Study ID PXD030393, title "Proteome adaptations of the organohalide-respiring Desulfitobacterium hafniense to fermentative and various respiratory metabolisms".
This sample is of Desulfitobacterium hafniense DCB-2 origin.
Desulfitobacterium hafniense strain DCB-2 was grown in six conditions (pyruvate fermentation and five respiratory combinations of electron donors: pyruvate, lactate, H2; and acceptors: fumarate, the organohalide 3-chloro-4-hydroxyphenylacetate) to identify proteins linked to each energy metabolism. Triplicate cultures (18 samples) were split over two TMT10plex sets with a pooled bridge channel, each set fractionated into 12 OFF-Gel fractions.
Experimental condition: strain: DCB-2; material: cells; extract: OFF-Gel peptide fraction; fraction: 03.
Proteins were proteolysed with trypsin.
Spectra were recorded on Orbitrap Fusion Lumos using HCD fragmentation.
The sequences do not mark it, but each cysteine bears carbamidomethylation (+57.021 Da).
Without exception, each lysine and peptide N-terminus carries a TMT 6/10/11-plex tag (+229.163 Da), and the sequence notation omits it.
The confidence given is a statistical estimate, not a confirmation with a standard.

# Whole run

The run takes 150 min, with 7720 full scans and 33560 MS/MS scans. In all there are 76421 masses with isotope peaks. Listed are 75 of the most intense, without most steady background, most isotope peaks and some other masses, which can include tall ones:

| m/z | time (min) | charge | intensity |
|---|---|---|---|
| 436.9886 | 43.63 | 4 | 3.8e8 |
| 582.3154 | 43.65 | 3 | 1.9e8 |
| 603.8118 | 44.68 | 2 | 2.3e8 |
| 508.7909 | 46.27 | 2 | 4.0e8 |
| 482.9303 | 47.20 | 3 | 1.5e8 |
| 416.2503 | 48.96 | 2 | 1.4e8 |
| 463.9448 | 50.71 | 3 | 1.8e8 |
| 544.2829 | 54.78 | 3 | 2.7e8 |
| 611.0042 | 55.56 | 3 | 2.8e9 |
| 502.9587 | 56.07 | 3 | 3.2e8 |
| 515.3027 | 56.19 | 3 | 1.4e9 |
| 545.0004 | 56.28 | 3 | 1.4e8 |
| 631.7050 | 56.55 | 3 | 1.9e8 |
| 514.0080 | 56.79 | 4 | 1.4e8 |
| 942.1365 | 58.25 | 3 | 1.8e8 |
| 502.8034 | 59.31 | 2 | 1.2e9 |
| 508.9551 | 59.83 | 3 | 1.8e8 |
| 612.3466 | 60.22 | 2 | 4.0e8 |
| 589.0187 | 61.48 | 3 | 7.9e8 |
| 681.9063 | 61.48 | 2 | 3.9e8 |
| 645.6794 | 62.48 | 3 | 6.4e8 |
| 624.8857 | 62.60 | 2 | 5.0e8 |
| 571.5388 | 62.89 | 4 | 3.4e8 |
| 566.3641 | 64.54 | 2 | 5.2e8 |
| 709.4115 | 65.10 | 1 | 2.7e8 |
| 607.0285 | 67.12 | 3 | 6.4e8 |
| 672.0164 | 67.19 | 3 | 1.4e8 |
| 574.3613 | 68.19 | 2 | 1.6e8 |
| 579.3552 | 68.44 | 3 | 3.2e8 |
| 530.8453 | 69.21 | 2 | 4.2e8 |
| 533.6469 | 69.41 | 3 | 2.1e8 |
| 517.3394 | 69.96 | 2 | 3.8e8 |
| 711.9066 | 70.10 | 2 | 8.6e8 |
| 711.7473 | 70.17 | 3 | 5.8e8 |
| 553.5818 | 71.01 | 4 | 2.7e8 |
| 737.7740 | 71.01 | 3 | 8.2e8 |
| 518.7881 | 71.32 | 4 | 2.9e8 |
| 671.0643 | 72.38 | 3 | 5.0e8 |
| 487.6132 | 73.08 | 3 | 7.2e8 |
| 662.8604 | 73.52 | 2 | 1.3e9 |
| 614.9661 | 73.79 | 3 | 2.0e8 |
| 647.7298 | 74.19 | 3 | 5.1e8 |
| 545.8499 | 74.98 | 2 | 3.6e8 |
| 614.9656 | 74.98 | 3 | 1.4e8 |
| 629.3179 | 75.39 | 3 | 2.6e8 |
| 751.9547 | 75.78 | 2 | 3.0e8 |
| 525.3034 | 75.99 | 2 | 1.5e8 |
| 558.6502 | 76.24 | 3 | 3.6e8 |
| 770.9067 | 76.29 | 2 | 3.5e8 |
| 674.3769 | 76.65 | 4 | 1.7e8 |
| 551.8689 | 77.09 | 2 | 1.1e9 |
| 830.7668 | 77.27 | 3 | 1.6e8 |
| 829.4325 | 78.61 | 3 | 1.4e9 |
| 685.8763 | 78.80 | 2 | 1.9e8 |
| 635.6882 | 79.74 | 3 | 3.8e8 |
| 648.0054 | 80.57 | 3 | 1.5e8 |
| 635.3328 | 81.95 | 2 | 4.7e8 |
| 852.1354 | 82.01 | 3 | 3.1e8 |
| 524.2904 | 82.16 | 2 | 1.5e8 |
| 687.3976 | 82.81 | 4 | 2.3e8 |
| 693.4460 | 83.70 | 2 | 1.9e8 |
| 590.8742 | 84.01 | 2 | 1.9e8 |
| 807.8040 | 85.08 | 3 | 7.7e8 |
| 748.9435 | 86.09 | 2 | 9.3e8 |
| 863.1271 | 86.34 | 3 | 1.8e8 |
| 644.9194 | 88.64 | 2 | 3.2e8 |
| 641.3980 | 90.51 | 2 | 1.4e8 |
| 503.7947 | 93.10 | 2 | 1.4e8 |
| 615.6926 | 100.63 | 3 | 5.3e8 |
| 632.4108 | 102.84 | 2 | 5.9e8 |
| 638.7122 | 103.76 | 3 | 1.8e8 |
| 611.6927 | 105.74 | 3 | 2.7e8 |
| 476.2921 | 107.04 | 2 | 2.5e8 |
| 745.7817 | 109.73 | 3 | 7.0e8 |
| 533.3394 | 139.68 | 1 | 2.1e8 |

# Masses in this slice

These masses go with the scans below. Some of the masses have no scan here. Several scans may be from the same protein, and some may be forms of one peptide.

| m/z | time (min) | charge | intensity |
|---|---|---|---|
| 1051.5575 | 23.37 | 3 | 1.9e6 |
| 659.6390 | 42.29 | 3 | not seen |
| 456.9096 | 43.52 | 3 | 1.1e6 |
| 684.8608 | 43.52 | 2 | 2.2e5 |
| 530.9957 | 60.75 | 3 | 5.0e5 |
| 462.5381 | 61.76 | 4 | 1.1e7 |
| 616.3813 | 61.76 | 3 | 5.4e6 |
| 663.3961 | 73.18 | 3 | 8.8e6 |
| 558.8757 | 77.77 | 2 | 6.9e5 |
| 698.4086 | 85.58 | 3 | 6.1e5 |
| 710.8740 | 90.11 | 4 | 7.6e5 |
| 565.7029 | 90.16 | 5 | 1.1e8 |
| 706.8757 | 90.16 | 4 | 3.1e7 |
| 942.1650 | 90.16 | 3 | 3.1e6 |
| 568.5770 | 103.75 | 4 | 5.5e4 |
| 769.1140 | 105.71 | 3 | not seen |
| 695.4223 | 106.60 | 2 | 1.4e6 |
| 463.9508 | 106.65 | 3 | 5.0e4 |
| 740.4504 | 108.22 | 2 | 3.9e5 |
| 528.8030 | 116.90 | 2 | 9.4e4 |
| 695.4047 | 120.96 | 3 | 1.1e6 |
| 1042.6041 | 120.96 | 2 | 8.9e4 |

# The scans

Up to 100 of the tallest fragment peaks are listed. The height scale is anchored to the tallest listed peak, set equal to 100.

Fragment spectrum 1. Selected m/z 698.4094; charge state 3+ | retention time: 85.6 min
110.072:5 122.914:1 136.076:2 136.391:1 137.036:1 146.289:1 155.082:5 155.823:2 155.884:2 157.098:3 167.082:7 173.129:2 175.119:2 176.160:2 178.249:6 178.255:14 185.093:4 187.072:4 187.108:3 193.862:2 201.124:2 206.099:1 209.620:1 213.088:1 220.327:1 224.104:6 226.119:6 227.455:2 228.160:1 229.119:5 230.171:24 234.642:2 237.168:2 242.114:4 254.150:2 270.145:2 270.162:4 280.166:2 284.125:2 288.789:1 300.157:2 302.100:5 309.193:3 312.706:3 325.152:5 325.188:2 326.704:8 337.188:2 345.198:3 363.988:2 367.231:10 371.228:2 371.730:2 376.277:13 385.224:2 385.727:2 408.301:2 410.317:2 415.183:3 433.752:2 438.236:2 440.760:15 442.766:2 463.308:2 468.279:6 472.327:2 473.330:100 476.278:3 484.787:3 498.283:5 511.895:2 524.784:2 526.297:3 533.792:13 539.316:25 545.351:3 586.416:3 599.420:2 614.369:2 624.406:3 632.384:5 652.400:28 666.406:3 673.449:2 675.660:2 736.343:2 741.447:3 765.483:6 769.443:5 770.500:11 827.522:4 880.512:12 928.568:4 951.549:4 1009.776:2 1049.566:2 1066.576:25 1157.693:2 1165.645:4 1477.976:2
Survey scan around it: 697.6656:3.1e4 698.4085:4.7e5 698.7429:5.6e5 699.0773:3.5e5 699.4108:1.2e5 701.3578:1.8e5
Sequence: HTAILDADVTGPSIPK (secure)
Source protein: Iron-sulfur cluster carrier protein (Dhaf_1985, B8FRB0)
Fragment annotation: Imm-H (110.072), int(GP) (155.082), int(PS-CO) (157.098), int(PS-H2O) (167.082), int(VT-CO) (173.129), int(PS) (185.093), int(DA) (187.072), int(VT) (201.124), int(GPS-H2O) (224.104), int(LD) (229.119), whole tag (230.171), b2^2 (234.642), y2^2 (237.168), int(GPS) (242.114), b3^2 (270.162), int(LDA) (300.157), int(DAD) (302.100), b4^2 (326.704), b1 (367.231), y1 (376.277), int(LDAD) (415.183), b6^2 (440.760), b2 (468.279), y2 (473.330), b7^2 (476.278), b8-H2O^2 (524.784), b8^2 (533.792), b3 (539.316), y3 (586.416), a4 (624.406), b4 (652.400), y4 (673.449), b5 (765.483), y13-NH3^2 (769.443), y5 (770.500), y6 (827.522), b6 (880.512), y7 (928.568), b7 (951.549), b8 (1066.576), b9 (1165.645)

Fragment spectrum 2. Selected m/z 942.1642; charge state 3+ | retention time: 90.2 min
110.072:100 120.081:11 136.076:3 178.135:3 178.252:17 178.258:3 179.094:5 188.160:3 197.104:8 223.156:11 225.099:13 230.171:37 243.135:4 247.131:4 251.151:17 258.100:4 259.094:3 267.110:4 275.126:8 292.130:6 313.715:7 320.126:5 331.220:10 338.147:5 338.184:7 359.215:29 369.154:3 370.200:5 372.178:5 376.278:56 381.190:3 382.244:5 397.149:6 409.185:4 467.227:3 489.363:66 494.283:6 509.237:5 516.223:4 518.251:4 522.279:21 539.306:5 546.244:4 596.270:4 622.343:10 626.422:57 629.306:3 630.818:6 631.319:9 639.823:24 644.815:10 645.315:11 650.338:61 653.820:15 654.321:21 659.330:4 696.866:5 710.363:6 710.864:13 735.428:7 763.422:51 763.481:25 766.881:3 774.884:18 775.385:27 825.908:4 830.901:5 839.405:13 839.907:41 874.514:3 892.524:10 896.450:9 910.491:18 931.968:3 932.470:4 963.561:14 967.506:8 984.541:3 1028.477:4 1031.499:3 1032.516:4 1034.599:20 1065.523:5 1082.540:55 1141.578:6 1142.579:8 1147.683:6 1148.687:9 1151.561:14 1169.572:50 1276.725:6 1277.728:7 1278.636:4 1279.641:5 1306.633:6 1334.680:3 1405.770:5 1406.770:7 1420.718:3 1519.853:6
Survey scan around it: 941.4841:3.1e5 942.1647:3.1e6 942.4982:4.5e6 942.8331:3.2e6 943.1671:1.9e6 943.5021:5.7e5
Sequence: EYQIFGDSHLEEIAAEHHLK (secure)
Source protein: Iron-sulfur cluster carrier protein (Dhaf_1985, B8FRB0)
Fragment annotation: Imm-H (110.072), Imm-F (120.081), Imm-Y (136.076), int(SH-CO) (197.104), int(HL-CO) (223.156), int(SH) (225.099), whole tag (230.171), int(LE) (243.135), int(HH-CO) (247.131), int(HL) (251.151), int(EE) (259.094), int(EH) (267.110), int(HH) (275.126), int(YQ) (292.130), y3^2 (313.715), int(FGD) (320.126), a1 (331.220), int(AEH) (338.147), int(SHL) (338.184), b1 (359.215), int(LEE) (372.178), y1 (376.278), y4^2 (382.244), int(GDSH) (397.149), int(AAEH) (409.185), int(SHLE) (467.227), y2 (489.363), a2 (494.283), int(HLEE) (509.237), b2 (522.279), a3 (622.343), y3 (626.422), b9-H2O^2 (644.815), b9-H2O^2 iso1 (645.315), b3 (650.338), b9^2 (653.820), b9^2 iso1 (654.321), b10^2 (710.363), a4 (735.428), b4 (763.422), y4 (763.481), b11^2 (774.884), b11^2 iso1 (775.385), b12^2 (839.405), y5-H2O (874.514), y5 (892.524), b5 (910.491), y6 (963.561), b6 (967.506), b16^2 (1031.499), y7 (1034.599), b7-NH3 (1065.523), b7 (1082.540), a8 (1141.578), a8 iso1 (1142.579), y8 (1147.683), b8-H2O (1151.561), b8 (1169.572), y9 (1276.725), y9 iso1 (1277.728), a9 (1278.636), a9 iso1 (1279.641), b9 (1306.633), y10 (1405.770), y10 iso1 (1406.770)

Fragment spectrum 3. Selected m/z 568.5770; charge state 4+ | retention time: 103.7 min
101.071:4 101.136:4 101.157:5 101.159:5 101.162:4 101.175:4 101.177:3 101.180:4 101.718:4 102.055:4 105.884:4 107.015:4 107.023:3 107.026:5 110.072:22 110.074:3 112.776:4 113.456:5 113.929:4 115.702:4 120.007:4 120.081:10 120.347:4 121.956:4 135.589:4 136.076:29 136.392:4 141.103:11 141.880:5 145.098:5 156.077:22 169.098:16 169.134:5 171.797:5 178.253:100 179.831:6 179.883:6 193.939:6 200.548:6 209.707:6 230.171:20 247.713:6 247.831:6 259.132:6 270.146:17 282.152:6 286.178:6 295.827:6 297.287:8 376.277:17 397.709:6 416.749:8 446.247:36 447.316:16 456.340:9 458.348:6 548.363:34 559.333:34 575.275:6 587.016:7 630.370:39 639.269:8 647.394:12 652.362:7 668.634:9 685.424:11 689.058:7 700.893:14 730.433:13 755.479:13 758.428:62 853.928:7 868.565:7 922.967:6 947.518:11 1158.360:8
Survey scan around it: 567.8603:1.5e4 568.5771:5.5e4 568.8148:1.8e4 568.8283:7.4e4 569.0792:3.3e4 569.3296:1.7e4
Sequence: TDLAQLPATLADFHTAK (secure)
Source protein: Extracellular solute-binding protein family 1 (Dhaf_4723, B8FYW6)
Fragment annotation: Imm-Q (101.071), Imm-H (110.072), Imm-F (120.081), whole tag (230.171), int(PAT) (270.146), int(ATL) (286.178), y1 (376.277), y5^2 (416.749), b2 (446.247), y2 (447.316), y3 (548.363), b3 (559.333), b4 (630.370), y10^2 (652.362), y4 (685.424), y11^2 (700.893), a5 (730.433), b5 (758.428), y6 (947.518)

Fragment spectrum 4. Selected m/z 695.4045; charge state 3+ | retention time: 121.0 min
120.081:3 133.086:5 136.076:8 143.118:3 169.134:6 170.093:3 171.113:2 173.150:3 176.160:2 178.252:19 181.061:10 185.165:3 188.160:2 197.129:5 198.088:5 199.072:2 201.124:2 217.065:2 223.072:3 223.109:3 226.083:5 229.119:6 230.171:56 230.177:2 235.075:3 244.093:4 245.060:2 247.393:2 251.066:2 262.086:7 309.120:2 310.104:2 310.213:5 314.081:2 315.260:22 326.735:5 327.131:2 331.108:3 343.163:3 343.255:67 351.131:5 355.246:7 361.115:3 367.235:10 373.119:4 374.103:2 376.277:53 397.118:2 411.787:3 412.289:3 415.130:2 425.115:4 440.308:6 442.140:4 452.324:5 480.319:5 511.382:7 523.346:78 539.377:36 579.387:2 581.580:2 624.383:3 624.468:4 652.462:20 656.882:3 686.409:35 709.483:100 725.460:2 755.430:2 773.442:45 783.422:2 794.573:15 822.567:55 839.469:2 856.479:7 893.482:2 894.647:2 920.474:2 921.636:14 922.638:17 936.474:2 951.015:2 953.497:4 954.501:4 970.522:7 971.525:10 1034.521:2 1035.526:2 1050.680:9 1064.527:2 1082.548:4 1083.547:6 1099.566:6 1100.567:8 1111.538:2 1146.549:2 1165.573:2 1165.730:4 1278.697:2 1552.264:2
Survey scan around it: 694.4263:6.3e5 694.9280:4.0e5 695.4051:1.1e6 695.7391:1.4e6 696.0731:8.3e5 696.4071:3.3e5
Sequence: IPVLGLVENM(+15.99)SYFK (secure)
Source protein: Iron-sulfur cluster carrier protein (Dhaf_1985, B8FRB0)
Fragment annotation: Imm-F (120.081), Imm-Y (136.076), int(LG-CO) (143.118), int(PV-CO) (169.134), int(LG) (171.113), int(PV) (197.129), int(VE-CO) (201.124), int(M(+15.99)S-H2O) (217.065), int(EN-H2O) (226.083), int(VE) (229.119), whole tag (230.171), int(M(+15.99)S) (235.075), int(EN) (244.093), int(NM(+15.99)) (262.086), int(PVL) (310.213), a1 (315.260), int(VEN) (343.163), b1 (343.255), int(PVLG) (367.235), y1 (376.277), b2 (440.308), int(PVLGL) (480.319), a3 (511.382), y2 (523.346), b3 (539.377), int(PVLGLV) (579.387), a4 (624.468), b4 (652.462), y3 (686.409), b5 (709.483), y4-H2O (755.430), y4 (773.442), a6 (794.573), b6 (822.567), y5-CH4SO (856.479), y5 (920.474), b7 (921.636), y6-CH4SO (970.522), y6 (1034.521), y6 iso1 (1035.526), b8 (1050.680), y7-CH4SO (1099.566), y7-CH4SO iso1 (1100.567)

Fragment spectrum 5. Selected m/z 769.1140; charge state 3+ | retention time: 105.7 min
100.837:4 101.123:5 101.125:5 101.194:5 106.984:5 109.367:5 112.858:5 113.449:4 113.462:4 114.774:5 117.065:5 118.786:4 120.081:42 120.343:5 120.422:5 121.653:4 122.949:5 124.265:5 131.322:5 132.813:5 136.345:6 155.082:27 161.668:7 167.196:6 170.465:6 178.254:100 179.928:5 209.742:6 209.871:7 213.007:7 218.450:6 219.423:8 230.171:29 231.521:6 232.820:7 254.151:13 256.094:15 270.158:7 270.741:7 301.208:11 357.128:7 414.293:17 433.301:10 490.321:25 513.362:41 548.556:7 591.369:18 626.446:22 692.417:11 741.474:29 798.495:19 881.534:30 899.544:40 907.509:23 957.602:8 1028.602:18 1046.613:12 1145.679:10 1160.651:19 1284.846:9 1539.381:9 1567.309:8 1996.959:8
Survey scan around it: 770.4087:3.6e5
Sequence: ALVIDGTFVPGVTNTTGGK (secure)
Source protein: Uroporphyrinogen decarboxylase (URO-D) domain-containing protein (Dhaf_1897, B8FQP8)
Fragment annotation: Imm-F (120.081), int(PG) (155.082), whole tag (230.171), int(VPG) (254.151), b1 (301.208), b2 (414.293), y2 (433.301), y3 (490.321), b3 (513.362), y4 (591.369), b4 (626.446), y5 (692.417), b5 (741.474), b6 (798.495), b7-H2O (881.534), b7 (899.544), y7 (907.509), b8-H2O (1028.602), b8 (1046.613), b9 (1145.679), y10 (1160.651)

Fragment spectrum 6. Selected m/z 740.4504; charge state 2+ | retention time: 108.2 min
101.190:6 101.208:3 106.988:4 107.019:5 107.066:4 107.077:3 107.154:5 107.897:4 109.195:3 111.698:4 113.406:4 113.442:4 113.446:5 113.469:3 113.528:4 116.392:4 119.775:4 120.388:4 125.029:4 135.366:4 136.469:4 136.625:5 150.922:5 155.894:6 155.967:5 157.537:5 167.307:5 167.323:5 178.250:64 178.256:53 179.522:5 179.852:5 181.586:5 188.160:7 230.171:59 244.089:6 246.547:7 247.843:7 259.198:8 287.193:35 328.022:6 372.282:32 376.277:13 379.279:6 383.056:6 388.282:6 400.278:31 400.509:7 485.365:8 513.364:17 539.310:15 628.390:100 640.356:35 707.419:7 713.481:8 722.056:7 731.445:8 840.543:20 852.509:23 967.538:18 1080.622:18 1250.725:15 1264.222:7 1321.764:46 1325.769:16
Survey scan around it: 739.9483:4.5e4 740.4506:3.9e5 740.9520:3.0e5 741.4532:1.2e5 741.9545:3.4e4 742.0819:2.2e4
Sequence: no reliable match

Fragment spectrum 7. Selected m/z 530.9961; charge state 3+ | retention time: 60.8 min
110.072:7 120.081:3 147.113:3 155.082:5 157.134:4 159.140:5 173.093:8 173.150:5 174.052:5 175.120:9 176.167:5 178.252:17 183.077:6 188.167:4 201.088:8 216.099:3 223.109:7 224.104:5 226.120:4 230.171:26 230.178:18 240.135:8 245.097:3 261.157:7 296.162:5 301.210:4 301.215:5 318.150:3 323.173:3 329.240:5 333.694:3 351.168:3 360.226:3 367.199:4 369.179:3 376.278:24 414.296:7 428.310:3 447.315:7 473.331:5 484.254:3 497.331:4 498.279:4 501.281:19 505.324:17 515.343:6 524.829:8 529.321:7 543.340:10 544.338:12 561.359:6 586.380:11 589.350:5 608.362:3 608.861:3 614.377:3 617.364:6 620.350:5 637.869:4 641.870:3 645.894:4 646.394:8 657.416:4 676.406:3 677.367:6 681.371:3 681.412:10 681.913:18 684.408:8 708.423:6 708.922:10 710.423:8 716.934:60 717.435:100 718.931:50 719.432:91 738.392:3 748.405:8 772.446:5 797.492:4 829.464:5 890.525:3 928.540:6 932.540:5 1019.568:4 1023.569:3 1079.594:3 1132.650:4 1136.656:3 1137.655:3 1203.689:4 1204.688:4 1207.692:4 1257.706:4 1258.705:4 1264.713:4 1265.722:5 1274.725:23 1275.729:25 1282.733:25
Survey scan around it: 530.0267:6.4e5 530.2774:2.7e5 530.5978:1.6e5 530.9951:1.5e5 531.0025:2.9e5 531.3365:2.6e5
Sequence: AIEAKDEK (probable)
Source protein: Dihydropteroate synthase DHPS (Dhaf_0722, B8FW00)
Fragment annotation: whole tag (230.171), b1 (301.210), y1 (376.278), b2 (414.296), y2 (505.324), a3 (515.343), y5^2 (524.829), b3 (543.340), a4 (586.380), y6^2 (589.350), b7^2 (608.362), b7^2 iso1 (608.861), b4 (614.377), y3 (620.350), y7^2 (645.894)

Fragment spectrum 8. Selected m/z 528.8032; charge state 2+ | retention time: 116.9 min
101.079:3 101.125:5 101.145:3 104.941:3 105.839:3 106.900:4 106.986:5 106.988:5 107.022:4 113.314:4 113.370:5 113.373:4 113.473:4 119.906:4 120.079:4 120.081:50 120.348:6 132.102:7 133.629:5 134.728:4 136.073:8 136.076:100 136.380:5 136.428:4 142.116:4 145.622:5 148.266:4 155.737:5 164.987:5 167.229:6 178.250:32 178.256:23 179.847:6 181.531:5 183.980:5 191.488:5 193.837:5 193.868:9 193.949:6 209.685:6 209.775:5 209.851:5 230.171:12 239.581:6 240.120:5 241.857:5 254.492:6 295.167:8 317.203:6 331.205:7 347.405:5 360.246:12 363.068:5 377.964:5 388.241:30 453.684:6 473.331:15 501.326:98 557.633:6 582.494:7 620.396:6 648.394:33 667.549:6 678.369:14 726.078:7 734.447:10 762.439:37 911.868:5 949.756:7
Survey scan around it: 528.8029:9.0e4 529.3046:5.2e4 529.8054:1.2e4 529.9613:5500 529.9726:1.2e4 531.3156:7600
Sequence: SALFNYL (probable)
Source protein: Glutamate--tRNA ligase (gltX, Q250Q8)
Fragment annotation: Imm-F (120.081), y1 (132.102), Imm-Y (136.076), whole tag (230.171), y2 (295.167), b1 (317.203), a2 (360.246), b2 (388.241), a3 (473.331), b3 (501.326), a4 (620.396), b4 (648.394), a5 (734.447), b5 (762.439)

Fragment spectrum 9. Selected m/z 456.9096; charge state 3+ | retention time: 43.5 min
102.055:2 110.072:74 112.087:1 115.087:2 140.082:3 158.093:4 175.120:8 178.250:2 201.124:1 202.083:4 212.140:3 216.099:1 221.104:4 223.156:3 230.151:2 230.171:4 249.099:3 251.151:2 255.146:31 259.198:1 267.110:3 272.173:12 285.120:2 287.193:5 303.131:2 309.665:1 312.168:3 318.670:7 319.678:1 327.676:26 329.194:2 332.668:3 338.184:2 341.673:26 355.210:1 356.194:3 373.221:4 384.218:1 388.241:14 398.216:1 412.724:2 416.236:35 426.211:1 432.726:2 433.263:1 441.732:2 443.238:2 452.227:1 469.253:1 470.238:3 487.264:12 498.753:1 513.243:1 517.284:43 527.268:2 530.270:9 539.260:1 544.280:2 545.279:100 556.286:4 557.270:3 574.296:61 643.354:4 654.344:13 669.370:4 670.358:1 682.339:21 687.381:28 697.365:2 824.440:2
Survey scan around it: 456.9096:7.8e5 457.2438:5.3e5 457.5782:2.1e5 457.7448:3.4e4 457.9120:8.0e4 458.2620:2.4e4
Sequence: GEEHLSNTPR (secure)
Source protein: Glutamate--tRNA ligase (gltX, Q250Q8)
Fragment annotation: Imm-E (102.055), Imm-H (110.072), Imm-R-NH3 (112.087), y1-NH3 (158.093), y1 (175.120), int(LS) (201.124), int(SN) (202.083), int(NT) (216.099), int(HL-CO) (223.156), whole tag (230.171), int(EH-H2O) (249.099), int(HL) (251.151), y2-NH3 (255.146), a1 (259.198), int(EH) (267.110), y2 (272.173), int(SNT-H2O) (285.120), b1 (287.193), int(SNT) (303.131), b4-H2O^2 (332.668), int(HLS) (338.184), b4^2 (341.673), y3-H2O (355.210), y3-NH3 (356.194), y3 (373.221), a2 (388.241), b5^2 (398.216), y7^2 (412.724), b2 (416.236), b6-H2O^2 (432.726), b6^2 (441.732), int(HLSN) (452.227), y4-H2O (469.253), y4-NH3 (470.238), y4 (487.264), b7^2 (498.753), a3 (517.284), b3-H2O (527.268), b3 (545.279), y5-H2O (556.286), y5-NH3 (557.270), y5 (574.296), a4 (654.344), y6-H2O (669.370), y6-NH3 (670.358), b4 (682.339), y6 (687.381), y7 (824.440)

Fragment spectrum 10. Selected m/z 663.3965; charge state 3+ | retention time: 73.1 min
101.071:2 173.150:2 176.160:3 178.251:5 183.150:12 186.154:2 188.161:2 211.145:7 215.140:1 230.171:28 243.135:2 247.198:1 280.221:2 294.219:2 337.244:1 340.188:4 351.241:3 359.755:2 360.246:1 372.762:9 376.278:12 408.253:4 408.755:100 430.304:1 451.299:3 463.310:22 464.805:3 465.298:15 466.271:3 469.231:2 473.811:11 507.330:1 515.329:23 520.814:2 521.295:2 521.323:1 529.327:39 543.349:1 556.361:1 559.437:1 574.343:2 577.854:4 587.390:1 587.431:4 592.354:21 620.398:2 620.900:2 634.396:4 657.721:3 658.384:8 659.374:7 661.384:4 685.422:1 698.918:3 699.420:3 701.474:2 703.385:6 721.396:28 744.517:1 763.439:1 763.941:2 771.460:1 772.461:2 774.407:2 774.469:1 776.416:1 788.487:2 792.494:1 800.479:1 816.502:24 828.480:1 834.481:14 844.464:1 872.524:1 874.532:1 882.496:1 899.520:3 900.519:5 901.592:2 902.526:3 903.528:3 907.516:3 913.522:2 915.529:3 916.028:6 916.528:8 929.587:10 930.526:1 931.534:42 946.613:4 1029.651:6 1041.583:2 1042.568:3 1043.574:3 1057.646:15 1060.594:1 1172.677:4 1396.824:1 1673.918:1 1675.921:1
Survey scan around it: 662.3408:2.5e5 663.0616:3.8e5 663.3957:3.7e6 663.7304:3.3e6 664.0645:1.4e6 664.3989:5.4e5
Sequence: KNDLQPLEESK (secure)
Source protein: Aromatic acid exporter family member 1 (Dhaf_2854, B8FXF8)
Fragment annotation: Imm-Q (101.071), int(PL-CO) (183.150), int(PL) (211.145), int(LE-CO) (215.140), whole tag (230.171), int(LE) (243.135), b1^2 (294.219), int(PLE) (340.188), b2^2 (351.241), y1 (376.278), b3^2 (408.755), y2 (463.310), b4^2 (465.298), y6^2 (466.271), int(PLEE) (469.231), b5-NH3^2 (520.814), y7-H2O^2 (521.295), b5^2 (529.327), a1 (559.437), y3-H2O (574.343), b6^2 (577.854), b1 (587.431), y3 (592.354), b7^2 (634.396), precursor-NH3^3 (657.721), b8^2 (698.918), b8^2 iso1 (699.420), b2 (701.474), y4-H2O (703.385), y4 (721.396), b9^2 (763.439), b9^2 iso1 (763.941), b3 (816.502), y5 (834.481), a4 (901.592), y6-H2O (913.522), b4 (929.587), y6 (931.534), a5 (1029.651), y7-H2O (1041.583), y7-NH3 (1042.568), y7-NH3 iso1 (1043.574), b5 (1057.646), y8 (1172.677), b8 (1396.824)

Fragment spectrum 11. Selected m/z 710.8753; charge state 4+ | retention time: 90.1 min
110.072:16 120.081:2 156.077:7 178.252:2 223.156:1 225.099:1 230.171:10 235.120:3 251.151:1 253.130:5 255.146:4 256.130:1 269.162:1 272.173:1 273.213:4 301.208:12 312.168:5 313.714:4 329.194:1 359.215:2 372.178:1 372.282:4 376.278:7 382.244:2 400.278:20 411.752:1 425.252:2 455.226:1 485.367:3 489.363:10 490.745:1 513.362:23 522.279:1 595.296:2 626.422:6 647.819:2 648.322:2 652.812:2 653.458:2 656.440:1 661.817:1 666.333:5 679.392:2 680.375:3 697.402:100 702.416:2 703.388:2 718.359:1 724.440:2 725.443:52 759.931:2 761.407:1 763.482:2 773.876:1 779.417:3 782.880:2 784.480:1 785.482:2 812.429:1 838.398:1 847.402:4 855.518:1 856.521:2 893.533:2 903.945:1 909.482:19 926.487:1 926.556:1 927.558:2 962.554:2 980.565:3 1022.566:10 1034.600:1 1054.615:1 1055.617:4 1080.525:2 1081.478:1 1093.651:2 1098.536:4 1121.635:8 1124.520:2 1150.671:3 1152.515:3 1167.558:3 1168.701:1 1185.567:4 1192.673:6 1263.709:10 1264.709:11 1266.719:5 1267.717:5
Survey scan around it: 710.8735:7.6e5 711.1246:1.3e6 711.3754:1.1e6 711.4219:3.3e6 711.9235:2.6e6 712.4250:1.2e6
Sequence: unknown

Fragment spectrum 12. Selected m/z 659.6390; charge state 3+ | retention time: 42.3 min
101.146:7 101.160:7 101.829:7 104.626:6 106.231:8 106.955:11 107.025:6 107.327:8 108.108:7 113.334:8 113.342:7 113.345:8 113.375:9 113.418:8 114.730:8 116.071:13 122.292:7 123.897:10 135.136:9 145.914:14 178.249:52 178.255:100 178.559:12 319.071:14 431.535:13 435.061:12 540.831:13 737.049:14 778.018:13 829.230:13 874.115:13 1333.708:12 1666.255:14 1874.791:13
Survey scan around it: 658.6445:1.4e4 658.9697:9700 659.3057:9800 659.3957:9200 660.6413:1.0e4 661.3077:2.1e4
Sequence: no peptide assigned

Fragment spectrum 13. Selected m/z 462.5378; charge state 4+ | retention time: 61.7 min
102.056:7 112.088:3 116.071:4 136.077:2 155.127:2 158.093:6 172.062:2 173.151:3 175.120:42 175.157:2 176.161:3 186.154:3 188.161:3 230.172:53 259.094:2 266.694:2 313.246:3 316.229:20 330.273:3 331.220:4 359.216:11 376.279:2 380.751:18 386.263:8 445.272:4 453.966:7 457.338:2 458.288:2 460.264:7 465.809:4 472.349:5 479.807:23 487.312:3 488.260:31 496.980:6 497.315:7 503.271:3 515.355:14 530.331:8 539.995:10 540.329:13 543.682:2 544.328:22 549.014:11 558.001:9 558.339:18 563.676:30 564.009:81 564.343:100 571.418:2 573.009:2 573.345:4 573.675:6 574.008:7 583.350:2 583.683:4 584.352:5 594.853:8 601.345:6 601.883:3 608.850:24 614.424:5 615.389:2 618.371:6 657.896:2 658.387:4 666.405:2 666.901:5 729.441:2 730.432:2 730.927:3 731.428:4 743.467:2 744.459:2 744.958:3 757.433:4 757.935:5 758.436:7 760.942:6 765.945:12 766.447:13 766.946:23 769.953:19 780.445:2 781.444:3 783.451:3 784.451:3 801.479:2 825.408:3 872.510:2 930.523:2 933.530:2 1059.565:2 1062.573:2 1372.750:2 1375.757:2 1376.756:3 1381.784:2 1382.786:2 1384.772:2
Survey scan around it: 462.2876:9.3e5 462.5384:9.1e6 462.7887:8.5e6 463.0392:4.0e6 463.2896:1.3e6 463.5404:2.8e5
Sequence: EEIKEEVKR (secure)
Source protein: Bifunctional protein FolD 2 (folD2, Q24UZ7)
Fragment annotation: Imm-E (102.056), Imm-R-NH3 (112.088), y1-NH3 (158.093), y1 (175.120), whole tag (230.172), y2^2 (266.694), y3^2 (316.229), a1 (331.220), b1 (359.216), y4^2 (380.751), y5^2 (445.272), y7^3 (453.966), precursor-NH3^4 (458.288), a2 (460.264), b4^2 (479.807), b2 (488.260), y8^3 (496.980), y8^3 iso1 (497.315), y2-NH3 (515.355), b5^2 (544.328), a3 (573.345), b3 (601.345), b6^2 (608.850), y3-NH3 (614.424), y6-NH3^2 (615.389), b7^2 (658.387), int(EIKE) (729.441), y4-NH3 (743.467), y5-NH3 (872.510)

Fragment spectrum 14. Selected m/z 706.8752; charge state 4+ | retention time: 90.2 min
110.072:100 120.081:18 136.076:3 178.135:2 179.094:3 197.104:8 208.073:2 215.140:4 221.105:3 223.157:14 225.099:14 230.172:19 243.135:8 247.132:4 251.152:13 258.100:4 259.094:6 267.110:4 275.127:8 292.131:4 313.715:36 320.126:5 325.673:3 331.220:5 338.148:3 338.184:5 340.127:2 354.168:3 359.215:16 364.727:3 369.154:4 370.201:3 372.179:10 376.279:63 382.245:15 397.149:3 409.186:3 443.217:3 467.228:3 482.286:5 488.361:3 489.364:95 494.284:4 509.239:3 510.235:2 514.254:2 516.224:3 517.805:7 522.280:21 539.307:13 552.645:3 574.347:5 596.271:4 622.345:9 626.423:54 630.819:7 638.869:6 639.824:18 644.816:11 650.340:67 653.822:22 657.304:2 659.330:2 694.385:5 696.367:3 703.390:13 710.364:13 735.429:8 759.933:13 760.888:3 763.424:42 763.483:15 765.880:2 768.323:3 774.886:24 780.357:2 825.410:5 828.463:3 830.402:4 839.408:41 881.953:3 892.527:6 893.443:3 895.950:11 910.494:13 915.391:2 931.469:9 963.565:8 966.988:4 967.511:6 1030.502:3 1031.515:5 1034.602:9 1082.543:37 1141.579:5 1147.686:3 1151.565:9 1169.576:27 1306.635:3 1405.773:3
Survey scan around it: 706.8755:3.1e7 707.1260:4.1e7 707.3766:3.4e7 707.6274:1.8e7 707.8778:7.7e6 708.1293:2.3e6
The same neutral mass as scan 2, in a different charge state and at about the same time. Recurring here: that scan's y3^2, y4, y4^2, y5, y6, y7, y8 and y10.
Sequence: EYQIFGDSHLEEIAAEHHLK (secure)
Source protein: Iron-sulfur cluster carrier protein (Dhaf_1985, B8FRB0)
Fragment annotation: Imm-H (110.072), Imm-F (120.081), Imm-Y (136.076), int(SH-CO) (197.104), int(LE-CO) (215.140), int(HL-CO) (223.157), int(SH) (225.099), whole tag (230.172), int(LE) (243.135), int(HH-CO) (247.132), int(HL) (251.152), int(EE) (259.094), int(EH) (267.110), int(HH) (275.127), int(YQ) (292.131), y3^2 (313.715), int(FGD) (320.126), a1 (331.220), int(AEH) (338.148), int(SHL) (338.184), int(DSH) (340.127), int(LEE-H2O) (354.168), b1 (359.215), int(LEE) (372.179), y1 (376.279), y4^2 (382.245), int(GDSH) (397.149), int(AAEH) (409.186), int(EEIA) (443.217), int(SHLE) (467.228), y6^2 (482.286), y2 (489.364), a2 (494.284), int(HLEE) (509.239), y7^2 (517.805), b2 (522.280), y12^3 (552.645), y8^2 (574.347), a3 (622.345), y3 (626.423), y9^2 (638.869), b9-H2O^2 (644.816), b3 (650.340), b9^2 (653.822), y10-H2O^2 (694.385), y10^2 (703.390), b10^2 (710.364), a4 (735.429), y11^2 (759.933), b4 (763.424), y4 (763.483), b11-H2O^2 (765.880), b11^2 (774.886), y12^2 (828.463), b12-H2O^2 (830.402), b12^2 (839.408), y5 (892.527), b13^2 (895.950), b5 (910.494), b14^2 (931.469), y6 (963.565), b15^2 (966.988), b6 (967.511), b16^2 (1031.515), y7 (1034.602), b7 (1082.543), a8 (1141.579), y8 (1147.686), b8-H2O (1151.565), b8 (1169.576), b9 (1306.635), y10 (1405.773)

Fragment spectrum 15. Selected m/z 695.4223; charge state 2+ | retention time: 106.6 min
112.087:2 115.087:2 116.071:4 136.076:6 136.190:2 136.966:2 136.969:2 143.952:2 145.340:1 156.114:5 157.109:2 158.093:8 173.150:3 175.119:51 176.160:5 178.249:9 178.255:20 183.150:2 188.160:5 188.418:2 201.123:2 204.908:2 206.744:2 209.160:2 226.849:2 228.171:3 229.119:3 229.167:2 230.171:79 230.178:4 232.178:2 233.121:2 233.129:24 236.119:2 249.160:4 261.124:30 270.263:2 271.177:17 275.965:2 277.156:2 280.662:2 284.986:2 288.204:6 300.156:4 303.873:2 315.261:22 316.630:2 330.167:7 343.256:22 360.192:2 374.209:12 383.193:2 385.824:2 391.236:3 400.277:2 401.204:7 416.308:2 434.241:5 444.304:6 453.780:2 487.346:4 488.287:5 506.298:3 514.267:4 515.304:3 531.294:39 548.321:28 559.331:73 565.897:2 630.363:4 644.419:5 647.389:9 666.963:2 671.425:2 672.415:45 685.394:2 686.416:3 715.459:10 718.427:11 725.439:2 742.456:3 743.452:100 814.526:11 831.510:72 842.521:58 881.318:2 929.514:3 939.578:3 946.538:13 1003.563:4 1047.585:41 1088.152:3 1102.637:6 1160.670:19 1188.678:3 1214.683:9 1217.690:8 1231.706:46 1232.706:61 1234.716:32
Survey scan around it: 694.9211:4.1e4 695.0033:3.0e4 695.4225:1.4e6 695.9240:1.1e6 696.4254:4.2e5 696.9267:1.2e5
Sequence: LTDLAVPYLR (secure)
Source protein: Glutamate--tRNA ligase (gltX, Q250Q8)
Fragment annotation: Imm-R-NH3 (112.087), Imm-Y (136.076), y1-H2O (157.109), y1-NH3 (158.093), y1 (175.119), int(DL-CO) (201.123), int(DL) (229.119), whole tag (230.171), int(PY-CO) (233.129), int(YL-CO) (249.160), int(PY) (261.124), y2-NH3 (271.177), int(YL) (277.156), y2 (288.204), int(DLA) (300.156), a1 (315.261), int(TDL) (330.167), b1 (343.256), int(VPY) (360.192), int(PYL) (374.209), int(TDLA) (401.204), a2 (416.308), y3-NH3 (434.241), b2 (444.304), y4-NH3 (531.294), y4 (548.321), b3 (559.331), y5-NH3 (630.363), a4 (644.419), y5 (647.389), b4 (672.415), precursor-H2O^2 (686.416), a5 (715.459), y6 (718.427), b5-H2O (725.439), b5 (743.452), a6 (814.526), y7 (831.510), b6 (842.521), y8-NH3 (929.514), b7 (939.578), y8 (946.538), y9 (1047.585), b8 (1102.637)

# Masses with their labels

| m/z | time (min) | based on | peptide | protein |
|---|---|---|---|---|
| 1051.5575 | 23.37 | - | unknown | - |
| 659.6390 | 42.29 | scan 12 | unknown | - |
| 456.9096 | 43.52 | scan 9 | GEEHLSNTPR | gltX |
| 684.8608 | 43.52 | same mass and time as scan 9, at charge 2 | GEEHLSNTPR | gltX |
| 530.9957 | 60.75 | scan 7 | AIEAKDEK | Dihydropteroate synthase DHPS (B8FW00) |
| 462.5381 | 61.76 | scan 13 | EEIKEEVKR | folD2 |
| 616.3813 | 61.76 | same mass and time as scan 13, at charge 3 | EEIKEEVKR | folD2 |
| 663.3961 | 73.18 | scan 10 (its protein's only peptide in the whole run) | KNDLQPLEESK | Aromatic acid exporter family member 1 (B8FXF8) (rests on one peptide) |
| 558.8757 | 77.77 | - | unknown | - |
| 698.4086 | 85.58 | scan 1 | HTAILDADVTGPSIPK | Iron-sulfur cluster carrier protein (B8FRB0) |
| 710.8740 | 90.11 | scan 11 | unknown | - |
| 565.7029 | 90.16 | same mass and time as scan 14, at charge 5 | EYQIFGDSHLEEIAAEHHLK | Iron-sulfur cluster carrier protein (B8FRB0) |
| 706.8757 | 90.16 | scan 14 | EYQIFGDSHLEEIAAEHHLK | Iron-sulfur cluster carrier protein (B8FRB0) |
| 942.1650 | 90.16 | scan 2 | EYQIFGDSHLEEIAAEHHLK | Iron-sulfur cluster carrier protein (B8FRB0) |
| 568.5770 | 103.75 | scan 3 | TDLAQLPATLADFHTAK | Extracellular solute-binding protein family 1 (B8FYW6) |
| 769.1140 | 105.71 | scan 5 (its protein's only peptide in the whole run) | ALVIDGTFVPGVTNTTGGK | Uroporphyrinogen decarboxylase (URO-D) domain-containing protein (B8FQP8) (rests on one peptide) |
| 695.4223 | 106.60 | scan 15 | LTDLAVPYLR | gltX |
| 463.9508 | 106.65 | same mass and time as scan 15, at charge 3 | LTDLAVPYLR | gltX |
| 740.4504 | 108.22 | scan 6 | unknown | - |
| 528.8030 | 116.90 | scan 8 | SALFNYL | gltX |
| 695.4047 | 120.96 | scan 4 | IPVLGLVENM(+15.99)SYFK | Iron-sulfur cluster carrier protein (B8FRB0) |
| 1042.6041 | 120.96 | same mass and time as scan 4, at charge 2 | IPVLGLVENM(+15.99)SYFK | Iron-sulfur cluster carrier protein (B8FRB0) |

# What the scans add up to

- Scans 1, 2, 4 and 14: 3 peptides of Iron-sulfur cluster carrier protein (Dhaf_1985, B8FRB0). These scans cover residues 68-83, 199-212 and 219-238 of its 282 residues.
- Scans 8, 9 and 15: 3 peptides of Glutamate--tRNA ligase (gltX, Q250Q8). These scans cover residues 21-27, 212-221 and 332-341 of its 488 residues.